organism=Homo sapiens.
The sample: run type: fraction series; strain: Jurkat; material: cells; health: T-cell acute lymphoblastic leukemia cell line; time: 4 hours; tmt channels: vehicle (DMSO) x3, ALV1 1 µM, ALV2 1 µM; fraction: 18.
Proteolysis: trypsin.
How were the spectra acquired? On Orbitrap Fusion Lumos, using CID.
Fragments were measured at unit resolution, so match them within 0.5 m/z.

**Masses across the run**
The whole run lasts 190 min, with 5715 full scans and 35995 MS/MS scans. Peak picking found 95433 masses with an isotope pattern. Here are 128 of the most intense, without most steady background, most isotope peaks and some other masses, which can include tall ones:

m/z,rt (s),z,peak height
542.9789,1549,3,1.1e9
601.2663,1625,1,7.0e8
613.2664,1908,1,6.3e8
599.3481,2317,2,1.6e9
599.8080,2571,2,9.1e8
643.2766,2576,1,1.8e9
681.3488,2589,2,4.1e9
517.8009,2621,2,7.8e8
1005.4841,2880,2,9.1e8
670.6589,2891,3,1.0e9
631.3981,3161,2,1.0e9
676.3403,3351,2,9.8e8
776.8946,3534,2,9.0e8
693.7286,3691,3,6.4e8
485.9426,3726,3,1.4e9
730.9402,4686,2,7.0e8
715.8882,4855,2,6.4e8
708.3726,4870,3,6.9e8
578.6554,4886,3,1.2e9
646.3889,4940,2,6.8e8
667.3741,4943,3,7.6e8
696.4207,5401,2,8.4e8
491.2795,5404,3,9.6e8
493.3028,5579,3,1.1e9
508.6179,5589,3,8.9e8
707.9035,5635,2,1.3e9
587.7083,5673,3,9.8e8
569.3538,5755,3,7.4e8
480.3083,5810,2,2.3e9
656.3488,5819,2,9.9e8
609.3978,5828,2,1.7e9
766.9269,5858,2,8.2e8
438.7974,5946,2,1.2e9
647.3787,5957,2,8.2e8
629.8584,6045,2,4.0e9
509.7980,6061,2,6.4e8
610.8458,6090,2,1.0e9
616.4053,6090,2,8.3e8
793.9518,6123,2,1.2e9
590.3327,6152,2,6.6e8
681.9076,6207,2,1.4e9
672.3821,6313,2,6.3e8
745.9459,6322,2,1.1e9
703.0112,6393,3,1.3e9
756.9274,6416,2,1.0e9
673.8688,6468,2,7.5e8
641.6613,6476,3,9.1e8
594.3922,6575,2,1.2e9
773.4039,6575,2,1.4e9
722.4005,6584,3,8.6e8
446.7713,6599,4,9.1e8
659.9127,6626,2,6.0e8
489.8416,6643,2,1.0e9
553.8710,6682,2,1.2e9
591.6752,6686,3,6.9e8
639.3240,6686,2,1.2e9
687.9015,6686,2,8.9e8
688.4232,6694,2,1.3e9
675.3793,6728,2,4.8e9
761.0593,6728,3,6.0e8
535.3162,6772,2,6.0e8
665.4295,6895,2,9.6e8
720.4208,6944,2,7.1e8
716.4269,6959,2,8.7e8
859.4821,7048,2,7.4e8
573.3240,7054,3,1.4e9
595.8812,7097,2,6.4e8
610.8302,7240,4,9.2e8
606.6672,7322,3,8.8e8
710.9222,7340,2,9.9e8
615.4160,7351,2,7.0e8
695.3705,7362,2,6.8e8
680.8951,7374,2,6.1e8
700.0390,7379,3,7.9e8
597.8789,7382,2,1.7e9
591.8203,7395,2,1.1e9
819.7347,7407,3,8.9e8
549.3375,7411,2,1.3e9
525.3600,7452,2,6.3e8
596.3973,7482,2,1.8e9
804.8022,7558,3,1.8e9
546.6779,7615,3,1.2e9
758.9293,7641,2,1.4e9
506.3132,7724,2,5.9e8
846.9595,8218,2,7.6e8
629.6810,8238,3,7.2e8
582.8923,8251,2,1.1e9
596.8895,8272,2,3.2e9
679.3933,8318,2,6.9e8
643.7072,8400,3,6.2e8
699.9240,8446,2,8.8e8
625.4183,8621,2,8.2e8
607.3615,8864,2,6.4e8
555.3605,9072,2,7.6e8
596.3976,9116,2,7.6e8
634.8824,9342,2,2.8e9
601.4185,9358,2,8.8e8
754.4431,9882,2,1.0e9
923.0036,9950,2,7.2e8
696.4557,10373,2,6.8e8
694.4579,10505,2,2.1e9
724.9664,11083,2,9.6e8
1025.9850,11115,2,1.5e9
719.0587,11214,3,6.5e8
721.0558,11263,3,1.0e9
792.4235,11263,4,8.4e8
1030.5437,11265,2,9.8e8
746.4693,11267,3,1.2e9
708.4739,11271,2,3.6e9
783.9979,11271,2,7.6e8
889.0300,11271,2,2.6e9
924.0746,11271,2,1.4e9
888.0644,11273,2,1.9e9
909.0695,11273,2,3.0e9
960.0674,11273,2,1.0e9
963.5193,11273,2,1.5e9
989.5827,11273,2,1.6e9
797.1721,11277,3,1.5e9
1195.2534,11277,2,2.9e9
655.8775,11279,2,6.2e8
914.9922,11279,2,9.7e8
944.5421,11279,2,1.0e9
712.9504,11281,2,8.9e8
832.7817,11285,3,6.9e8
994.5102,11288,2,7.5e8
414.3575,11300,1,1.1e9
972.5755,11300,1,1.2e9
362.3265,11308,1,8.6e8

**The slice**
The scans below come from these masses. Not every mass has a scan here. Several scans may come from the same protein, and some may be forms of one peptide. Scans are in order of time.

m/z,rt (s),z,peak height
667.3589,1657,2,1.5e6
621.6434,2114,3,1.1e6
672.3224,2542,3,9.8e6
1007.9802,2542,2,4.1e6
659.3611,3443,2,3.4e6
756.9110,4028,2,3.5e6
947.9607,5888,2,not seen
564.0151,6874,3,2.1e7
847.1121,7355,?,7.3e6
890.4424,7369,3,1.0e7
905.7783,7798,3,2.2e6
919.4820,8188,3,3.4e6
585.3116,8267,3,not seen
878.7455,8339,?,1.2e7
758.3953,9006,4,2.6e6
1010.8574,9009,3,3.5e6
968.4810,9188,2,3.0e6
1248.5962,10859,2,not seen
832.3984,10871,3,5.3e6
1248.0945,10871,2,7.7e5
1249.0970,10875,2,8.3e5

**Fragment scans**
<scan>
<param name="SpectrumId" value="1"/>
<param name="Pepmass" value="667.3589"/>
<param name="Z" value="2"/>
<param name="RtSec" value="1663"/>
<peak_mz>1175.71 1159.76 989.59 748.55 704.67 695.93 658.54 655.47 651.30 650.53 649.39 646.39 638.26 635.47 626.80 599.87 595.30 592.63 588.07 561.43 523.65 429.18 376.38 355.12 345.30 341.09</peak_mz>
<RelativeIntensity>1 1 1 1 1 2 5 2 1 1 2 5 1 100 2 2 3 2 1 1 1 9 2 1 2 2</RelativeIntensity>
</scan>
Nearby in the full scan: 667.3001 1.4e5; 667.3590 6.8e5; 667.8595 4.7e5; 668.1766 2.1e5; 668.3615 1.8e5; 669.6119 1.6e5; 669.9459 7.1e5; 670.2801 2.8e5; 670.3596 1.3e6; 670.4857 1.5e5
Assignments:
1159.76 → b8
658.54 → prec-H2O^2
Candidate peptides: {"(+229.16)-DLQM(+15.99)NQALR": 0.90}
Protein: TRAF3-interacting JNK-activating modulator (TRAF3IP3, Q9Y228)

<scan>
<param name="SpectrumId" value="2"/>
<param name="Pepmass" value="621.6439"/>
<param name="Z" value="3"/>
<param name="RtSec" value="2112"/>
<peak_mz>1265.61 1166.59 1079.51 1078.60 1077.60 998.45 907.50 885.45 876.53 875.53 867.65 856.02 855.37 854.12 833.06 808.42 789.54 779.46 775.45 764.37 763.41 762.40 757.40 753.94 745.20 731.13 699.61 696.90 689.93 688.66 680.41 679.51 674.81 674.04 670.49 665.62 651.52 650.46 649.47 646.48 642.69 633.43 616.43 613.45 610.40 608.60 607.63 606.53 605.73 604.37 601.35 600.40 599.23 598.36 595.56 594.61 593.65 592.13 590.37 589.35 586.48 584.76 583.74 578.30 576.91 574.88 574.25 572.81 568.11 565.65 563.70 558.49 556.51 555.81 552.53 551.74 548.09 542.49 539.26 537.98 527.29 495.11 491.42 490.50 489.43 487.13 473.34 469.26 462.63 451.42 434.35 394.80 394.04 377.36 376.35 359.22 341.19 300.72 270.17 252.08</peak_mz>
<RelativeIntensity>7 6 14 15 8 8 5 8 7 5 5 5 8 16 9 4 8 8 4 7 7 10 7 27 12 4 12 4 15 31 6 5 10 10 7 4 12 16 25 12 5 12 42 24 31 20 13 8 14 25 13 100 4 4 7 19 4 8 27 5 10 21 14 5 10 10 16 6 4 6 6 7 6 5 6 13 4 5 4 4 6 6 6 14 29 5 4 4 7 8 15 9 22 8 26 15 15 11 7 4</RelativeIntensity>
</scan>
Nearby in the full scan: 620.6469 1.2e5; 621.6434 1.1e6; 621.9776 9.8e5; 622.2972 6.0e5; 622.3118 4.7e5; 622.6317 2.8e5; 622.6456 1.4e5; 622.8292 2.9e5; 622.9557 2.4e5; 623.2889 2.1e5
Assignments:
376.35 → y1
489.43 → y2
649.47 → y3
394.04 → y4^2
451.42 → y5^2
551.74 → y7^2
359.22 → b1
473.34 → b2
633.43 → b3
762.40 → b4
875.53 → b5
1077.60 → b7
377.36 → y1 iso1
Candidate peptides: {"(+229.16)-ENC(+57.02)ELSDHC(+57.02)IK(+229.16)": 0.99}
Protein: Nucleolar protein 8 (NOL8, Q76FK4)

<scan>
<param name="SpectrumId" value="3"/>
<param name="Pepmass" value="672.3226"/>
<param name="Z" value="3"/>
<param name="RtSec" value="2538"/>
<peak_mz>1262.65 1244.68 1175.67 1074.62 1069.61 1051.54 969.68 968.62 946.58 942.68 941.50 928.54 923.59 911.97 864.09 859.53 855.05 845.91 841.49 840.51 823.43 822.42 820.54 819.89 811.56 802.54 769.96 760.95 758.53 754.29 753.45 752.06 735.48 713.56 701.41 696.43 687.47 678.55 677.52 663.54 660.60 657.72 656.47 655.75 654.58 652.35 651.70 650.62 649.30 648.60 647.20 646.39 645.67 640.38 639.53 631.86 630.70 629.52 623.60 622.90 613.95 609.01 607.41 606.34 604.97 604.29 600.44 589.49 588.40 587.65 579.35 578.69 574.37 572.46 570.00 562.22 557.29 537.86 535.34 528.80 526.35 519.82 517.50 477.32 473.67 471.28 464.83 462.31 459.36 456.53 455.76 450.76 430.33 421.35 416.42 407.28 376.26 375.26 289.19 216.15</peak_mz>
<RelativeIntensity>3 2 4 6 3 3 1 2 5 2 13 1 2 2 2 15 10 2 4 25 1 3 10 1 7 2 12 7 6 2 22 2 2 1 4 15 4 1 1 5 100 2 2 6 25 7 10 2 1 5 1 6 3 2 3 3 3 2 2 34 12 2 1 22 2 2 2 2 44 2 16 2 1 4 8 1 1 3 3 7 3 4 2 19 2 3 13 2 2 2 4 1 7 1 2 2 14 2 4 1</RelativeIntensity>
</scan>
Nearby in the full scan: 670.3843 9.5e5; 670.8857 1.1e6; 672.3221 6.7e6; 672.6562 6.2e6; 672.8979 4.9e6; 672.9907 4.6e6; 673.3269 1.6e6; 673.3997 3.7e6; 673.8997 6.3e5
Assignments:
289.19 → y2
376.26 → y3
477.32 → y4
606.34 → y5
753.45 → y6
840.51 → y7
941.50 → y8
471.28 → y8^2
1069.61 → y9
535.34 → y9^2
629.52 → y11^2
572.46 → b4
701.41 → b5
758.53 → b6
859.53 → b7
946.58 → b8
1074.62 → b9
537.86 → b9^2
1175.67 → b10
588.40 → b10^2
1262.65 → b11
769.96 → b13^2
820.54 → b14^2
864.09 → b15^2
822.42 → y7-H2O
1051.54 → y9-H2O
570.00 → y10-H2O^2
464.83 → b8-H2O^2
528.80 → b9-H2O^2
1244.68 → b11-H2O
622.90 → b11-H2O^2
696.43 → b12-H2O^2
760.95 → b13-H2O^2
855.05 → b15-H2O^2
911.97 → b16-H2O^2
607.41 → y5 iso1
754.29 → y6 iso1
823.43 → y7-H2O iso1
942.68 → y8 iso1
Candidate peptides: {"(+229.16)-LGGDEGTSQTSFETSNR": 0.99}
Protein: UBX domain-containing protein 8 (UBXN8, O00124)

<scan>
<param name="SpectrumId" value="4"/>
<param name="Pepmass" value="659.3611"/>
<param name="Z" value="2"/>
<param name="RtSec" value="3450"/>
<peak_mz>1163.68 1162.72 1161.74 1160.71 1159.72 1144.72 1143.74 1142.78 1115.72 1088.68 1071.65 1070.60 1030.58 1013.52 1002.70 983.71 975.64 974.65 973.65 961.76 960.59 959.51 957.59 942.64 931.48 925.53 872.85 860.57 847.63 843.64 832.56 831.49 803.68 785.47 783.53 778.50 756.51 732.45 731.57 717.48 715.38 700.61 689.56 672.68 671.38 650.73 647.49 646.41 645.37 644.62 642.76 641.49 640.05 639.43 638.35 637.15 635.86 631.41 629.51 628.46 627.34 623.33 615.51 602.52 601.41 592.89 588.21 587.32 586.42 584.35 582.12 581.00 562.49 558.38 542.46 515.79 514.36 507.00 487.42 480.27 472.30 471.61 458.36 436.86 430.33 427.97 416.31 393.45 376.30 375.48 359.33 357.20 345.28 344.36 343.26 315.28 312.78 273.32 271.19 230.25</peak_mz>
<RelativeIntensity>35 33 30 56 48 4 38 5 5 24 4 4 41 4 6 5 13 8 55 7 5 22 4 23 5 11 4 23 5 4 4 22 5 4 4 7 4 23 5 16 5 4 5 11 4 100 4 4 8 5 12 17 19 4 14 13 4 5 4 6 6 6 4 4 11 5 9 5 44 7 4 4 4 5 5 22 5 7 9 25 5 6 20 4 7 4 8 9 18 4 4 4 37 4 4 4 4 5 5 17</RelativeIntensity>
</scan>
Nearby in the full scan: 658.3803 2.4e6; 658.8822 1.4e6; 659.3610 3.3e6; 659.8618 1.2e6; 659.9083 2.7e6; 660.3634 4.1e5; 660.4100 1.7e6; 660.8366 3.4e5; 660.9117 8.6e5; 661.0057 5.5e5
Assignments:
359.33 → y3
601.41 → y5
732.45 → y6
860.57 → y7
973.65 → y8
345.28 → b1
458.36 → b2
586.42 → b3
717.48 → b4
831.49 → b5
959.51 → b6
1030.58 → b7
1143.74 → b8
584.35 → y5-NH3
1013.52 → b7-NH3
430.33 → a2
558.38 → a3
1115.72 → a8
487.42 → y4 or y8^2
650.73 → prec-H2O^2
587.32 → b3 iso1
602.52 → y5 iso1
832.56 → b5 iso1
960.59 → b6 iso1
974.65 → y8 iso1
1144.72 → b8 iso1
Candidate peptides: {"(+229.16)-DLQMNQALR": 0.99}
Protein: TRAF3-interacting JNK-activating modulator (TRAF3IP3, Q9Y228)

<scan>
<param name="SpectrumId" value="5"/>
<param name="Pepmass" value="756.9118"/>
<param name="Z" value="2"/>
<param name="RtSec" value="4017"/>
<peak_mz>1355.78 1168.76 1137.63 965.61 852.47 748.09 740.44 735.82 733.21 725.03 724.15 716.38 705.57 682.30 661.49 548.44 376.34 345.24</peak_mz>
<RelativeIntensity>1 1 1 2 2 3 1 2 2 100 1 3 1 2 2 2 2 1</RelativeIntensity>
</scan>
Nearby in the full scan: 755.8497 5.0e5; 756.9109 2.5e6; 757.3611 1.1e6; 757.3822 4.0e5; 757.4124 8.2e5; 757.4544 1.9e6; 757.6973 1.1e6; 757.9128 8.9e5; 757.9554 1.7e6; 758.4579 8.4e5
Assignments:
376.34 → y1
345.24 → b1
1137.63 → b7
716.38 → b4-NH3
852.47 → a5
748.09 → prec-H2O^2
Candidate peptides: {"(+229.16)-DQLFM(+15.99)QEK(+229.16)": 0.75}
Protein: Myb-related protein B (MYBL2, P10244), if the peptide is right

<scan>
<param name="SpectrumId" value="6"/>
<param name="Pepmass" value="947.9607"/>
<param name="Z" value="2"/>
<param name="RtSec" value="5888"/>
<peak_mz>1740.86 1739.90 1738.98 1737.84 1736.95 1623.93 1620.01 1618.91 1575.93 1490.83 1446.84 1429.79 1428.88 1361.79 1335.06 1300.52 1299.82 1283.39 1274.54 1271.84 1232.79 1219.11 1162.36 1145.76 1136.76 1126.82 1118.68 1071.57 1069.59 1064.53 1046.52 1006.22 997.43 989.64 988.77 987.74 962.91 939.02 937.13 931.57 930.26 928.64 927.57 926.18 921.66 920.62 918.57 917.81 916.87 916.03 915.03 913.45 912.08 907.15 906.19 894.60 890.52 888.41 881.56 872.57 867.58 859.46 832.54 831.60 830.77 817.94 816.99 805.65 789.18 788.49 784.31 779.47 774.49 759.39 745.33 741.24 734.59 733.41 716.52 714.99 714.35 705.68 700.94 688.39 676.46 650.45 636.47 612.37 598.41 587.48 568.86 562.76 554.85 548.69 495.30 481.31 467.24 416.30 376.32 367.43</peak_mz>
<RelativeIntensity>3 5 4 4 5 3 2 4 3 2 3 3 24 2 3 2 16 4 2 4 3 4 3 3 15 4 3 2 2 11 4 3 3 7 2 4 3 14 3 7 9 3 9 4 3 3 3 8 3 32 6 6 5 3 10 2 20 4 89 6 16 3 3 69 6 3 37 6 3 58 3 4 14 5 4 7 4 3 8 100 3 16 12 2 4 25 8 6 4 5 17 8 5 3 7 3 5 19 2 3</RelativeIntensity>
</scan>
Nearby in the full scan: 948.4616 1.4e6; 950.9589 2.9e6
Assignments:
467.24 → y4
759.39 → y6
1064.53 → y9
587.48 → b1
716.52 → b2
831.60 → b3
989.64 → b5
1136.76 → b6
568.86 → b6^2
1299.82 → b7
650.45 → b7^2
1428.88 → b8
714.99 → b8^2
1575.93 → b9
788.49 → b9^2
816.99 → b10^2
881.56 → b11^2
888.41 → y7-H2O
1046.52 → y9-H2O
1118.68 → b6-H2O
1271.84 → a7
939.02 → prec-H2O^2
832.54 → b3 iso1
1429.79 → b8 iso1
Candidate peptides: {"(+229.16)-K(+229.16)EDGTFYEFGED": 0.99}
Protein: Asparagine--tRNA ligase, cytoplasmic (NARS1, O43776)

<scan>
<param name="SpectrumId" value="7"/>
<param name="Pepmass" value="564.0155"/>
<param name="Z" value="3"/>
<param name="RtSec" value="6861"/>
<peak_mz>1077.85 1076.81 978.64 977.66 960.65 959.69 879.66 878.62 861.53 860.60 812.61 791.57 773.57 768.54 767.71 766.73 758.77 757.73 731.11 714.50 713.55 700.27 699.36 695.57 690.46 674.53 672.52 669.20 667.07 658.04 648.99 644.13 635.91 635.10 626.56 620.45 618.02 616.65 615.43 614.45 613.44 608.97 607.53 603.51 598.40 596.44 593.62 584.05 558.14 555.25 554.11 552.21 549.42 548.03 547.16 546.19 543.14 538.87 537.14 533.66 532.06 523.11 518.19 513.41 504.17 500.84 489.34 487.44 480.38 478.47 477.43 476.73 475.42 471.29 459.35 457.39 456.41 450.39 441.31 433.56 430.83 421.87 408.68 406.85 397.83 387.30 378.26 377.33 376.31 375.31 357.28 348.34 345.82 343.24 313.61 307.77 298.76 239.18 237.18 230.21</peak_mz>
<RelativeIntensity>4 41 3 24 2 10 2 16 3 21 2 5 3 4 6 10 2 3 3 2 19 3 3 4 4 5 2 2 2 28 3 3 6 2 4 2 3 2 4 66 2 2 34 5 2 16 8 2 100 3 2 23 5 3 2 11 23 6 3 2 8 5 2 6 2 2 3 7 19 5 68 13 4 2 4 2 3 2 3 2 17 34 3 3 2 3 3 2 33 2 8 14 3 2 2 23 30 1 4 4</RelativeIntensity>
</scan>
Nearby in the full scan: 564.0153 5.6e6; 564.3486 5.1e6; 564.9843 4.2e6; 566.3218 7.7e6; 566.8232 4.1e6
Assignments:
376.31 → y1
477.43 → y2
614.45 → y3
307.77 → y3^2
713.55 → y4
812.61 → y5
406.85 → y5^2
618.02 → y9^2
674.53 → y10^2
456.41 → b2
603.51 → b3
690.46 → b4
791.57 → b5
878.62 → b6
977.66 → b7
489.34 → b7^2
1076.81 → b8
538.87 → b8^2
607.53 → b9^2
658.04 → b10^2
459.35 → y2-H2O
596.44 → y3-H2O
695.57 → y4-H2O
773.57 → b5-H2O
860.60 → b6-H2O
430.83 → b6-H2O^2
959.69 → b7-H2O
480.38 → b7-H2O^2
558.14 → prec-H2O^3
377.33 → y1 iso1
478.47 → y2 iso1
615.43 → y3 iso1
714.50 → y4 iso1
861.53 → b6-H2O iso1
879.66 → b6 iso1
960.65 → b7-H2O iso1
978.64 → b7 iso1
1077.85 → b8 iso1
Candidate peptides: {"(+229.16)-LLFSTSVVHTK(+229.16)": 0.99}
Protein: E3 ubiquitin-protein ligase RNF10 (RNF10, Q8N5U6)

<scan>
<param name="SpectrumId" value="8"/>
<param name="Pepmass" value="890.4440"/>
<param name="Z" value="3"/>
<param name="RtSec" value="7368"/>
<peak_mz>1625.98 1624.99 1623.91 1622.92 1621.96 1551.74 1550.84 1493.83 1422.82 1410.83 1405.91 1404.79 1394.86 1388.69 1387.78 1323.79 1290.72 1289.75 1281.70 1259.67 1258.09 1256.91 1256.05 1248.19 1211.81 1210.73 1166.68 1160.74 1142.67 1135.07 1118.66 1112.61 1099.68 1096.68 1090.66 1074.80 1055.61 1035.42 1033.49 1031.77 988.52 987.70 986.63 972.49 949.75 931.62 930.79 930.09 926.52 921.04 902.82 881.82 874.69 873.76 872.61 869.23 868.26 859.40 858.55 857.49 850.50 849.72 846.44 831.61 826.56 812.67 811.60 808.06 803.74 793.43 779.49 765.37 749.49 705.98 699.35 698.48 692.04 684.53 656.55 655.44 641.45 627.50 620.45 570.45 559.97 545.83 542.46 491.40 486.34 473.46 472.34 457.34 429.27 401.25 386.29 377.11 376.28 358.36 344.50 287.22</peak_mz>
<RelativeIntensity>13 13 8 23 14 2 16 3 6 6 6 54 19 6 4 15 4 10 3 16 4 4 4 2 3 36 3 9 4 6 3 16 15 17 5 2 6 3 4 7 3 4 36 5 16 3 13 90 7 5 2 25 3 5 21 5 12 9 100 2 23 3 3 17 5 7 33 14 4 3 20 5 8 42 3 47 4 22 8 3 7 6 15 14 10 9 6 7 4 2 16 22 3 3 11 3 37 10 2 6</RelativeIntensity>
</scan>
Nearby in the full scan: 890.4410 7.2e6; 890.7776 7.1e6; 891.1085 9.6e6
Assignments:
401.25 → y3
472.34 → y4
698.48 → y6
811.60 → y7
926.52 → y8
1055.61 → y9
1112.61 → y10
1259.67 → y11
1388.69 → y12
831.61 → b3
486.34 → b5^2
1118.66 → b6
559.97 → b6^2
1281.70 → b7
641.45 → b7^2
1410.83 → b8
705.98 → b8^2
779.49 → b9^2
808.06 → b10^2
872.61 → b11^2
930.09 → b12^2
986.63 → b13^2
1099.68 → b15^2
1135.07 → b16^2
1248.19 → b18^2
287.22 → y2-NH3
473.46 → y4 iso1
699.35 → y6 iso1
812.67 → y7 iso1
Candidate peptides: {"(+229.16)-K(+229.16)EDGT(-18.01)FYEFGEDIPEAPER": 0.60, "(+229.16)-K(+229.16)ED(-18.01)GTFYEFGEDIPEAPER": 0.25}
Protein: Asparagine--tRNA ligase, cytoplasmic (NARS1, O43776)

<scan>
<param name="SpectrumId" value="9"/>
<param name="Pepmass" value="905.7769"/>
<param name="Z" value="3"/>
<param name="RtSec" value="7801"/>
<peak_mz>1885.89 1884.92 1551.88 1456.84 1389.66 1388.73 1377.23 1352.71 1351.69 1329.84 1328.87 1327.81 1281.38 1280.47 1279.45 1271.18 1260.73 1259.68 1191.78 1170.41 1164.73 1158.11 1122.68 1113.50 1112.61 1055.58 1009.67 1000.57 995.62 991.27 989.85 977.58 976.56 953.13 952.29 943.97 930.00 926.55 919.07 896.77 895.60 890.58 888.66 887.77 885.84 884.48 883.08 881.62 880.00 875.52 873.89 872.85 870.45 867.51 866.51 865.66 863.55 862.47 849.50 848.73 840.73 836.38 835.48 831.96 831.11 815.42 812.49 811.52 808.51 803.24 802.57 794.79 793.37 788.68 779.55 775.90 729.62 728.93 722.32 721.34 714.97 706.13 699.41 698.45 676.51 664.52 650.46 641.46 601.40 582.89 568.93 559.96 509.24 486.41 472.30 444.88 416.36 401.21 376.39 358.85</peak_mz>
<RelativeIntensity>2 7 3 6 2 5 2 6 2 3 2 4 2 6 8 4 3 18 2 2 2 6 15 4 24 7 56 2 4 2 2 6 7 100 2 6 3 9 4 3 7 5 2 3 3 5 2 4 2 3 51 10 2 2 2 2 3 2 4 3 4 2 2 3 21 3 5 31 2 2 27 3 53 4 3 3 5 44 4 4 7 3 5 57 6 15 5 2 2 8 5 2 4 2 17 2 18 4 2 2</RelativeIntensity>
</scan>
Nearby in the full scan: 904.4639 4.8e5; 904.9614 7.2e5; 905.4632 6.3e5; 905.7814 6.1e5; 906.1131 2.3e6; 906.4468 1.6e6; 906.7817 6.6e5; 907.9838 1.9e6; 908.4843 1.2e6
Assignments:
401.21 → y3
472.30 → y4
601.40 → y5
698.45 → y6
811.52 → y7
926.55 → y8
1055.58 → y9
1112.61 → y10
1259.68 → y11
1388.73 → y12
1551.88 → y13
1884.92 → y16
358.85 → b2^2
416.36 → b3^2
1164.73 → b6
582.89 → b6^2
1327.81 → b7
664.52 → b7^2
1456.84 → b8
728.93 → b8^2
802.57 → b9^2
831.11 → b10^2
895.60 → b11^2
953.13 → b12^2
1009.67 → b13^2
1122.68 → b15^2
1158.11 → b16^2
1271.18 → b18^2
699.41 → y6 iso1
812.49 → y7 iso1
1113.50 → y10 iso1
1260.73 → y11 iso1
1328.87 → b7 iso1
1389.66 → y12 iso1
1885.89 → y16 iso1
Candidate peptides: {"(+229.16)-K(+229.16)EDGT(+27.99)FYEFGEDIPEAPER": 0.90}
Protein: Asparagine--tRNA ligase, cytoplasmic (NARS1, O43776)

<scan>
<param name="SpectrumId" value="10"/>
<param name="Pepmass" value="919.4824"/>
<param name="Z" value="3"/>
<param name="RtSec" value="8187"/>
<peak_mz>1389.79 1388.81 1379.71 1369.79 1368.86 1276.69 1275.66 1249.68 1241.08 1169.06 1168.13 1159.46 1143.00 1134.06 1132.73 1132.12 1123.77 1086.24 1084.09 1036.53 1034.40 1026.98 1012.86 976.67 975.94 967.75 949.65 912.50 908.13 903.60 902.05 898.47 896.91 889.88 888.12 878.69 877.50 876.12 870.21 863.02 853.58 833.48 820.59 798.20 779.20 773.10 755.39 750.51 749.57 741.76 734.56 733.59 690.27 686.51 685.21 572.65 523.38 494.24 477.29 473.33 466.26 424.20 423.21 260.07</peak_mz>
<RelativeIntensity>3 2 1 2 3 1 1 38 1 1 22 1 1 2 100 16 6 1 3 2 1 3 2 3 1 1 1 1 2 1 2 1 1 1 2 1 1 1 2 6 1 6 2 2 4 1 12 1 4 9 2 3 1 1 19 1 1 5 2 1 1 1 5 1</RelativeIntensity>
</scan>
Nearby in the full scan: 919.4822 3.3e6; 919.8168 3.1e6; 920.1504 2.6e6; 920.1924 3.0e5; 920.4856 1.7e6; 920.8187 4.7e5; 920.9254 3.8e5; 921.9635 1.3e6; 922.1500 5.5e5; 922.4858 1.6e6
Assignments:
733.59 → y4
1368.86 → y10
741.76 → y11^2
1026.98 → y16^2
1132.12 → y18^2
755.39 → y18^3
1168.13 → y19^2
833.48 → y20^3
423.21 → b3
494.24 → b4
1388.81 → b12
685.21 → y10^2 or y16^3
424.20 → b3 iso1
734.56 → y4 iso1
1369.79 → y10 iso1
Candidate peptides: {"MQYAPNTQVEILPQGHESPIFK(+229.16)": 0.99}
Protein: Macrophage-capping protein (CAPG, P40121)

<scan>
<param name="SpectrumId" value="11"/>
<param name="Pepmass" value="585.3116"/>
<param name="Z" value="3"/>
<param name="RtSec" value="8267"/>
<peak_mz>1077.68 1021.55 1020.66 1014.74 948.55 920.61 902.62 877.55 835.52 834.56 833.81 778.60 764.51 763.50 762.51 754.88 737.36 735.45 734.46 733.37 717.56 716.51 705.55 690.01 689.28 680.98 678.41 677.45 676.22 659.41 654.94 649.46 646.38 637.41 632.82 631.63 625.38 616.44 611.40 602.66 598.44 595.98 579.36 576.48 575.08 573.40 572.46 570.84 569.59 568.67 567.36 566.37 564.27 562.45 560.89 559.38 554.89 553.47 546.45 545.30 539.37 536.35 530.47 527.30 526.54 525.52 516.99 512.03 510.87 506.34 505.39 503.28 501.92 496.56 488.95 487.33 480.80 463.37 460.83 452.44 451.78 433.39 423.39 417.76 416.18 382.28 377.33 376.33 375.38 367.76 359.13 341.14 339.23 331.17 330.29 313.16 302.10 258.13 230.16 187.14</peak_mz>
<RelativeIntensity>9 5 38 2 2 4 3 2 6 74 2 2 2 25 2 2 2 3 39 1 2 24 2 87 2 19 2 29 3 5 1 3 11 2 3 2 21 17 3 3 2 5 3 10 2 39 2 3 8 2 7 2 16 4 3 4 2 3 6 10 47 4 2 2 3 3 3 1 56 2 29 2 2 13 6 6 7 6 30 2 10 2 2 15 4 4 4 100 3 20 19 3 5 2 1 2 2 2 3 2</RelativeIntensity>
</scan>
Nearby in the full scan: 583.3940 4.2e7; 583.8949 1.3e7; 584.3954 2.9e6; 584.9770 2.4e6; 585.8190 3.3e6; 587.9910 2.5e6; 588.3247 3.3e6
Assignments:
376.33 → y1
505.39 → y2
562.45 → y3
677.45 → y4
339.23 → y4^2
734.46 → y5
367.76 → y5^2
920.61 → y6
460.83 → y6^2
496.56 → y7^2
705.55 → y11^2
616.44 → b4
763.50 → b5
834.56 → b6
417.76 → b6^2
1020.66 → b7
510.87 → b7^2
1077.68 → b8
539.37 → b8^2
625.38 → b10^2
690.01 → b11^2
545.30 → y3-NH3
659.41 → y4-H2O
716.51 → y5-H2O
451.78 → y6-H2O^2
680.98 → b11-H2O^2
377.33 → y1 iso1
506.34 → y2 iso1
678.41 → y4 iso1
717.56 → y5-H2O iso1
764.51 → b5 iso1
835.52 → b6 iso1
1021.55 → b7 iso1
Candidate peptides: {"(+229.16)-DGTLFAWGN(+0.98)GEK(+229.16)": 0.95}
Protein: Eukaryotic translation initiation factor 2A (EIF2A, Q9BY44)

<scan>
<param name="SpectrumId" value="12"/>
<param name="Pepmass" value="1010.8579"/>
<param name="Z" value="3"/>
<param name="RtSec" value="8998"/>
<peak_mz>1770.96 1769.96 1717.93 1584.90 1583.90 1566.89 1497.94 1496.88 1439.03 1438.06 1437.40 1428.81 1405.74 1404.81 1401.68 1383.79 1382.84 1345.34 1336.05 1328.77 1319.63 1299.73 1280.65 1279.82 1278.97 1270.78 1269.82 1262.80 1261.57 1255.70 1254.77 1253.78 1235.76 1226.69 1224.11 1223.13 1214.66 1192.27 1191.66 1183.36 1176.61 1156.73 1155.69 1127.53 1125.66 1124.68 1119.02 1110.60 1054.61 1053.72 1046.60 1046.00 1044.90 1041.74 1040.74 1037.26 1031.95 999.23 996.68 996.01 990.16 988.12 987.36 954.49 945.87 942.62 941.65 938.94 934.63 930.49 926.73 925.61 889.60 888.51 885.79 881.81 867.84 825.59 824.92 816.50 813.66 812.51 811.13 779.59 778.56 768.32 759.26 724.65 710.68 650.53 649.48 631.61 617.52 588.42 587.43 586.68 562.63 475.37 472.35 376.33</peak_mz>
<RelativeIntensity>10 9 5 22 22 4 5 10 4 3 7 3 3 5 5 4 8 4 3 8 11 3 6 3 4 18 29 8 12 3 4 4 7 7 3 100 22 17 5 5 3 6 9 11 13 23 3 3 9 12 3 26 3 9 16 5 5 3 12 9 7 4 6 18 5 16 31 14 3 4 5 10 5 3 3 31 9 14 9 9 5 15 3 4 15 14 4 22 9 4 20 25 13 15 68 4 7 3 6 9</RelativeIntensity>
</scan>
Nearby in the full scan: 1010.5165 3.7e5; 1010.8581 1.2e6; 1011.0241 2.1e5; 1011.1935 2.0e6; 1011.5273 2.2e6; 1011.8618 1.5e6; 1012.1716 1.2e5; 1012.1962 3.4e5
Assignments:
376.33 → y1
475.37 → y2
649.48 → y4
778.56 → y5
941.65 → y6
1040.74 → y7
1155.69 → y8
1382.84 → y10
1496.88 → y11
1583.90 → y12
1769.96 → y13
885.79 → y13^2
472.35 → b2
587.43 → b3
812.51 → b5
925.61 → b6
1124.68 → b8
631.61 → b9^2
724.65 → b10^2
768.32 → b11^2
824.92 → b12^2
881.81 → b13^2
938.94 → b14^2
996.01 → b15^2
1046.00 → b16^2
1127.53 → b17^2
1191.66 → b18^2
1566.89 → y12-NH3
1053.72 → y16^2 or b7
1269.82 → y9 or b20-H2O^2
588.42 → b3 iso1
650.53 → y4 iso1
779.59 → y5 iso1
813.66 → b5 iso1
926.73 → b6 iso1
942.62 → y6 iso1
1041.74 → y7 iso1
1125.66 → b8 iso1
1156.73 → y8 iso1
1383.79 → y10 iso1
1497.94 → y11 iso1
1584.90 → y12 iso1
1770.96 → y13 iso1
Candidate peptides: {"(+229.16)-IEDPQIQAHWSNINDVYESSVK(+229.16)": 0.99}
Protein: Mediator of RNA polymerase II transcription subunit 17 (MED17, Q9NVC6)

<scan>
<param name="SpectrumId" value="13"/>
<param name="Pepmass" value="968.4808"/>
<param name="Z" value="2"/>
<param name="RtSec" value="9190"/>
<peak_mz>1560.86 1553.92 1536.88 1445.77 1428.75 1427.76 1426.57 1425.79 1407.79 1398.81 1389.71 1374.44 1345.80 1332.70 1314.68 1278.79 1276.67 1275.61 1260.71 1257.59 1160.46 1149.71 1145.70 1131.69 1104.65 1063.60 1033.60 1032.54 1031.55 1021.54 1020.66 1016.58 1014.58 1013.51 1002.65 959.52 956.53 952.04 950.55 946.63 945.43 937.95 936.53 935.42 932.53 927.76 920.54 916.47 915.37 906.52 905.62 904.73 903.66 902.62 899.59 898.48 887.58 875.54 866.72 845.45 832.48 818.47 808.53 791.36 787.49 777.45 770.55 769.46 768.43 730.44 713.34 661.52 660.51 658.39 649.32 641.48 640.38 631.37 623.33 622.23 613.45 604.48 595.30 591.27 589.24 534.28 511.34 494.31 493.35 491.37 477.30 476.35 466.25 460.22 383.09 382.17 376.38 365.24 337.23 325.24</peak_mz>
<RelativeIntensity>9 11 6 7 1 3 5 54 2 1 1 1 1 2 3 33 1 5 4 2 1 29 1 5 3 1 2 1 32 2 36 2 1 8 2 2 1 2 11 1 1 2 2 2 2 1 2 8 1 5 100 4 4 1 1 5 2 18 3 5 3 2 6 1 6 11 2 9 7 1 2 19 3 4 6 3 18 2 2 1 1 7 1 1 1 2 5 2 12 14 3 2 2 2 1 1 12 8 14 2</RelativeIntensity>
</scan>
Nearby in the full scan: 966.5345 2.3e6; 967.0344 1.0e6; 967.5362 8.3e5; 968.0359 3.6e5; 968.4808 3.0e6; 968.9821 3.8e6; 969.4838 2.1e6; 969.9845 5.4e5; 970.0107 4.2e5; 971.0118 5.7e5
Assignments:
376.38 → y1
491.37 → y2
604.48 → y3
661.52 → y4
808.53 → y5
905.62 → y6
1020.66 → y7
1149.71 → y8
1278.79 → y9
1425.79 → y10
1553.92 → y11
777.45 → y11^2
875.54 → y13^2
511.34 → b5
658.39 → b6
787.49 → b7
916.47 → b8
1031.55 → b9
1275.61 → b11
1332.70 → b12
1445.77 → b13
1560.86 → b14
1002.65 → y7-H2O
1131.69 → y8-H2O
1260.71 → y9-H2O
1536.88 → y11-NH3
768.43 → y11-H2O^2
365.24 → b4-H2O
493.35 → b5-H2O
640.38 → b6-H2O
769.46 → b7-H2O
898.48 → b8-H2O
1013.51 → b9-H2O
1314.68 → b12-H2O
770.55 → b7-H2O iso1
899.59 → b8-H2O iso1
906.52 → y6 iso1
1021.54 → y7 iso1
1032.54 → b9 iso1
1276.67 → b11 iso1
Candidate peptides: {"EGPVQFEEDPFGLDK(+229.16)": 0.99}
Protein: SNW domain-containing protein 1 (SNW1, Q13573)

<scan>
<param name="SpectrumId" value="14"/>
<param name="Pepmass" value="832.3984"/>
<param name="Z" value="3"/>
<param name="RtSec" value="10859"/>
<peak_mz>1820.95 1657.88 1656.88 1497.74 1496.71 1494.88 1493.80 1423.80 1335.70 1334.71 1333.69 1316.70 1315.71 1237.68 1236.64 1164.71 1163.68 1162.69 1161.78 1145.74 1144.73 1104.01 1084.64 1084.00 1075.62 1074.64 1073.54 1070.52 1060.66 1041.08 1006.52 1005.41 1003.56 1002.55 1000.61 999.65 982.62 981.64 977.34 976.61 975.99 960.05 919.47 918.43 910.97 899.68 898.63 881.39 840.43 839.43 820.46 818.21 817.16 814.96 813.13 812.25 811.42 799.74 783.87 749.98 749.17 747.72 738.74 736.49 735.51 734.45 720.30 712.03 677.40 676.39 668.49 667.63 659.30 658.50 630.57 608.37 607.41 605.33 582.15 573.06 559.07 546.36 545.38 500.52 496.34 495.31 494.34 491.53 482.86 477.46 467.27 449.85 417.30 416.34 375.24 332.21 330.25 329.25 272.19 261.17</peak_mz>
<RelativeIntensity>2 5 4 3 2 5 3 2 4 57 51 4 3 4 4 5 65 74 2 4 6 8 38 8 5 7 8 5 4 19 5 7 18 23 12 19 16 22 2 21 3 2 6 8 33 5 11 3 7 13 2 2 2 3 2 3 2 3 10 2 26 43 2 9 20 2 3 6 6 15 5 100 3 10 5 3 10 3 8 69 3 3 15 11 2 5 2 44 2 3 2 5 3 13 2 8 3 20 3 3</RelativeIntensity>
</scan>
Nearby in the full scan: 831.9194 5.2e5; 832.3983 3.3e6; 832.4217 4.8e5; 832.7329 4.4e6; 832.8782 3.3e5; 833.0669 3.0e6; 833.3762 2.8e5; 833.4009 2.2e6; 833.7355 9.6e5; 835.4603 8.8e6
Assignments:
272.19 → y2
329.25 → y3
416.34 → y4
545.38 → y5
676.39 → y6
839.43 → y7
1002.55 → y8
1073.54 → y9
1236.64 → y10
1333.69 → y11
667.63 → y11^2
1496.71 → y12
749.17 → y12^2
494.34 → b2
607.41 → b3
735.51 → b4
898.63 → b5
999.65 → b6
500.52 → b6^2
1162.69 → b7
582.15 → b7^2
712.03 → b9^2
1493.80 → b10
747.72 → b10^2
1656.88 → b11
975.99 → b13^2
1084.00 → b15^2
1315.71 → y11-H2O
1316.70 → y11-NH3
981.64 → b6-H2O
1144.73 → b7-H2O
658.50 → y11-H2O^2 or y6-H2O
417.30 → y4 iso1
546.36 → y5 iso1
608.37 → b3 iso1
677.40 → y6 iso1
736.49 → b4 iso1
840.43 → y7 iso1
899.68 → b5 iso1
1000.61 → b6 iso1
1003.56 → y8 iso1
1163.68 → b7 iso1
Candidate peptides: {"(+229.16)-YTLQYTYPYAYYMESGPR": 0.99}
Protein: E3 ubiquitin-protein ligase ARIH2 (ARIH2, O95376)

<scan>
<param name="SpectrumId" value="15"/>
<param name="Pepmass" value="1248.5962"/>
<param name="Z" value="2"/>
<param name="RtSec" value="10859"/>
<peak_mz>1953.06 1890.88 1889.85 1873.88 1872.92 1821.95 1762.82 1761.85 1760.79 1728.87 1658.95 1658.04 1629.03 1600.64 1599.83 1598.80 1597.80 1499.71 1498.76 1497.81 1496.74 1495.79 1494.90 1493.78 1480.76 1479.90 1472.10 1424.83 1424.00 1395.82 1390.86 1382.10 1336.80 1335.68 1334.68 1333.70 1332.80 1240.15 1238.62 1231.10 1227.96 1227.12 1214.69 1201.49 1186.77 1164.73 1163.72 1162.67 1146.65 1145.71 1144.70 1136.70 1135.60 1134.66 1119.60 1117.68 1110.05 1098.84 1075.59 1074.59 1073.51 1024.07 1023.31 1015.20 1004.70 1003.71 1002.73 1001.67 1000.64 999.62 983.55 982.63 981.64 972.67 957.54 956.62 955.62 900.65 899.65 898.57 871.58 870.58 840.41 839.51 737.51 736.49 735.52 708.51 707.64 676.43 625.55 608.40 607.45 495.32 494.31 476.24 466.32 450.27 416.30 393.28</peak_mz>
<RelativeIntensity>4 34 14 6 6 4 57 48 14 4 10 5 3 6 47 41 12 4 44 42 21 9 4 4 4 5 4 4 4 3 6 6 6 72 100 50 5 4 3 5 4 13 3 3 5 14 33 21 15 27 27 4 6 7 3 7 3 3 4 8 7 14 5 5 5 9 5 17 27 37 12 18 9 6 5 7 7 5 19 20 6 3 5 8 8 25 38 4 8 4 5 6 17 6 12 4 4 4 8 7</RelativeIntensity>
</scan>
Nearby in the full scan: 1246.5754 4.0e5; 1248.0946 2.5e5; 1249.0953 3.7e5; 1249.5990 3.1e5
Assignments:
416.30 → y4
676.43 → y6
839.51 → y7
1073.51 → y9
1333.70 → y11
1496.74 → y12
1597.80 → y13
1760.79 → y14
393.28 → b1
494.31 → b2
607.45 → b3
735.52 → b4
898.57 → b5
999.62 → b6
1162.67 → b7
1493.78 → b10
981.64 → b6-H2O
982.63 → b6-NH3
1144.70 → b7-H2O
466.32 → a2
707.64 → a4
870.58 → a5
1134.66 → a7
608.40 → b3 iso1
840.41 → y7 iso1
983.55 → b6-NH3 iso1
1000.64 → b6 iso1
Candidate peptides: {"(+229.16)-YTLQYTYPYAYYMESGPR at M+1": 0.95}
Protein: E3 ubiquitin-protein ligase ARIH2 (ARIH2, O95376)

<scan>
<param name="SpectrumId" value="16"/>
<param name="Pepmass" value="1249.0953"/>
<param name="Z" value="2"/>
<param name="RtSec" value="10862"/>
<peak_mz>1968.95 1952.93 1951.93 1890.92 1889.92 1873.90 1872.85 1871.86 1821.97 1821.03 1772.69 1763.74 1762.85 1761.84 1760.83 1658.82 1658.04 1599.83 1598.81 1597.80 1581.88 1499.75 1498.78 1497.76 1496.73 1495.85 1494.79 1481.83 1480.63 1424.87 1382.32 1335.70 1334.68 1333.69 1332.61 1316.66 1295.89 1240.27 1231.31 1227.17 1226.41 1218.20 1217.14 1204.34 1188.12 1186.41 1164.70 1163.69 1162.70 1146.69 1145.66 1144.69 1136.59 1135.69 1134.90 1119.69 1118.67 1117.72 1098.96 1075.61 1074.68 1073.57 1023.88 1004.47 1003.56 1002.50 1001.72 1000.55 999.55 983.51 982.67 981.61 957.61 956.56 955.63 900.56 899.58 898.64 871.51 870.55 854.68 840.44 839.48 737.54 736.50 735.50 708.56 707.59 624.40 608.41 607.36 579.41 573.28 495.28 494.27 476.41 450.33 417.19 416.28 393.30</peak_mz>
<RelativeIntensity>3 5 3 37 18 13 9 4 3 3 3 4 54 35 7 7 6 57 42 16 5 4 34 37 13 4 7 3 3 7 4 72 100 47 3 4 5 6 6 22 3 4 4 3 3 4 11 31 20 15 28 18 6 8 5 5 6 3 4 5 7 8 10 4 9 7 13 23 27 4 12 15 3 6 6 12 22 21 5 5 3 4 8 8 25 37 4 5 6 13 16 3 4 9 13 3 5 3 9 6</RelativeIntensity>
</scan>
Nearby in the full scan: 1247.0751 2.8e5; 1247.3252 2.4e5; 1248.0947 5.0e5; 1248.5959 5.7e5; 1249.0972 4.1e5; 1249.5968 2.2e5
Assignments:
416.28 → y4
839.48 → y7
1073.57 → y9
1333.69 → y11
1496.73 → y12
1597.80 → y13
1760.83 → y14
1889.92 → y15
393.30 → b1
494.27 → b2
607.36 → b3
736.50 → b4
899.58 → b5
1163.69 → b7
1494.79 → b10
1658.04 → b11
1821.03 → b12
1951.93 → b13
1316.66 → y11-NH3
1871.86 → y15-H2O
1872.85 → y15-NH3
476.41 → b2-H2O
1145.66 → b7-H2O
579.41 → a3
1135.69 → a7
417.19 → y4 iso1
737.54 → b4 iso1
840.44 → y7 iso1
900.56 → b5 iso1
1074.68 → y9 iso1
1164.70 → b7 iso1
1495.85 → b10 iso1
1821.97 → b12 iso1
1873.90 → y15-NH3 iso1
Candidate peptides: {"(+229.16)-YTLQ(+0.98)YTYPYAYYMESGPR at M+1": 0.90}
Protein: E3 ubiquitin-protein ligase ARIH2 (ARIH2, O95376)

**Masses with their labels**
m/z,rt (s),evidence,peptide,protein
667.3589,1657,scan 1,(+229.16)-DLQM(+15.99)NQALR,TRAF3IP3
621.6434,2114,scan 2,(+229.16)-ENC(+57.02)ELSDHC(+57.02)IK(+229.16),NOL8
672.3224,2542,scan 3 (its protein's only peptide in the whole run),(+229.16)-LGGDEGTSQTSFETSNR,UBXN8 (rests on one peptide)
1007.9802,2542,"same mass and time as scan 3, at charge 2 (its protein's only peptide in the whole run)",(+229.16)-LGGDEGTSQTSFETSNR,UBXN8 (rests on one peptide)
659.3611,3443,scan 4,(+229.16)-DLQMNQALR,TRAF3IP3
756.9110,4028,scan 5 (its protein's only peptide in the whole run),(+229.16)-DQLFM(+15.99)QEK(+229.16) (uncertain),"MYBL2, if the peptide is right (rests on one peptide)"
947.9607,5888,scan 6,(+229.16)-K(+229.16)EDGTFYEFGED,NARS1
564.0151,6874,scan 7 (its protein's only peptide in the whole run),(+229.16)-LLFSTSVVHTK(+229.16),RNF10 (rests on one peptide)
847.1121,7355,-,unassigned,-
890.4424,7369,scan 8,(+229.16)-K(+229.16)EDGT(-18.01)FYEFGEDIPEAPER (site uncertain),NARS1
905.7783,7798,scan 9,(+229.16)-K(+229.16)EDGT(+27.99)FYEFGEDIPEAPER,NARS1
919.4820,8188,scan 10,MQYAPNTQVEILPQGHESPIFK(+229.16),CAPG
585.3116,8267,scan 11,(+229.16)-DGTLFAWGN(+0.98)GEK(+229.16),EIF2A
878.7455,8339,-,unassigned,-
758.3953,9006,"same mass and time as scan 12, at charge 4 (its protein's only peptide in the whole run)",(+229.16)-IEDPQIQAHWSNINDVYESSVK(+229.16),MED17 (rests on one peptide)
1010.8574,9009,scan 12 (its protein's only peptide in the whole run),(+229.16)-IEDPQIQAHWSNINDVYESSVK(+229.16),MED17 (rests on one peptide)
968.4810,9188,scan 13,EGPVQFEEDPFGLDK(+229.16),SNW1
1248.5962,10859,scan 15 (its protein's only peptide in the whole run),(+229.16)-YTLQYTYPYAYYMESGPR at M+1,ARIH2 (rests on one peptide)
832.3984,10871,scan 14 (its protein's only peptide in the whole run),(+229.16)-YTLQYTYPYAYYMESGPR,ARIH2 (rests on one peptide)
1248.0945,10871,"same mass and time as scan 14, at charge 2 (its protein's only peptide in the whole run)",(+229.16)-YTLQYTYPYAYYMESGPR,ARIH2 (rests on one peptide)
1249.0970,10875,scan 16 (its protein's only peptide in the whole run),(+229.16)-YTLQ(+0.98)YTYPYAYYMESGPR at M+1,ARIH2 (rests on one peptide)

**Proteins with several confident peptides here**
- Scans 6, 8 and 9: 2 peptides of Asparagine--tRNA ligase, cytoplasmic (NARS1, O43776). These scans cover residues 407-425 of its 548 residues.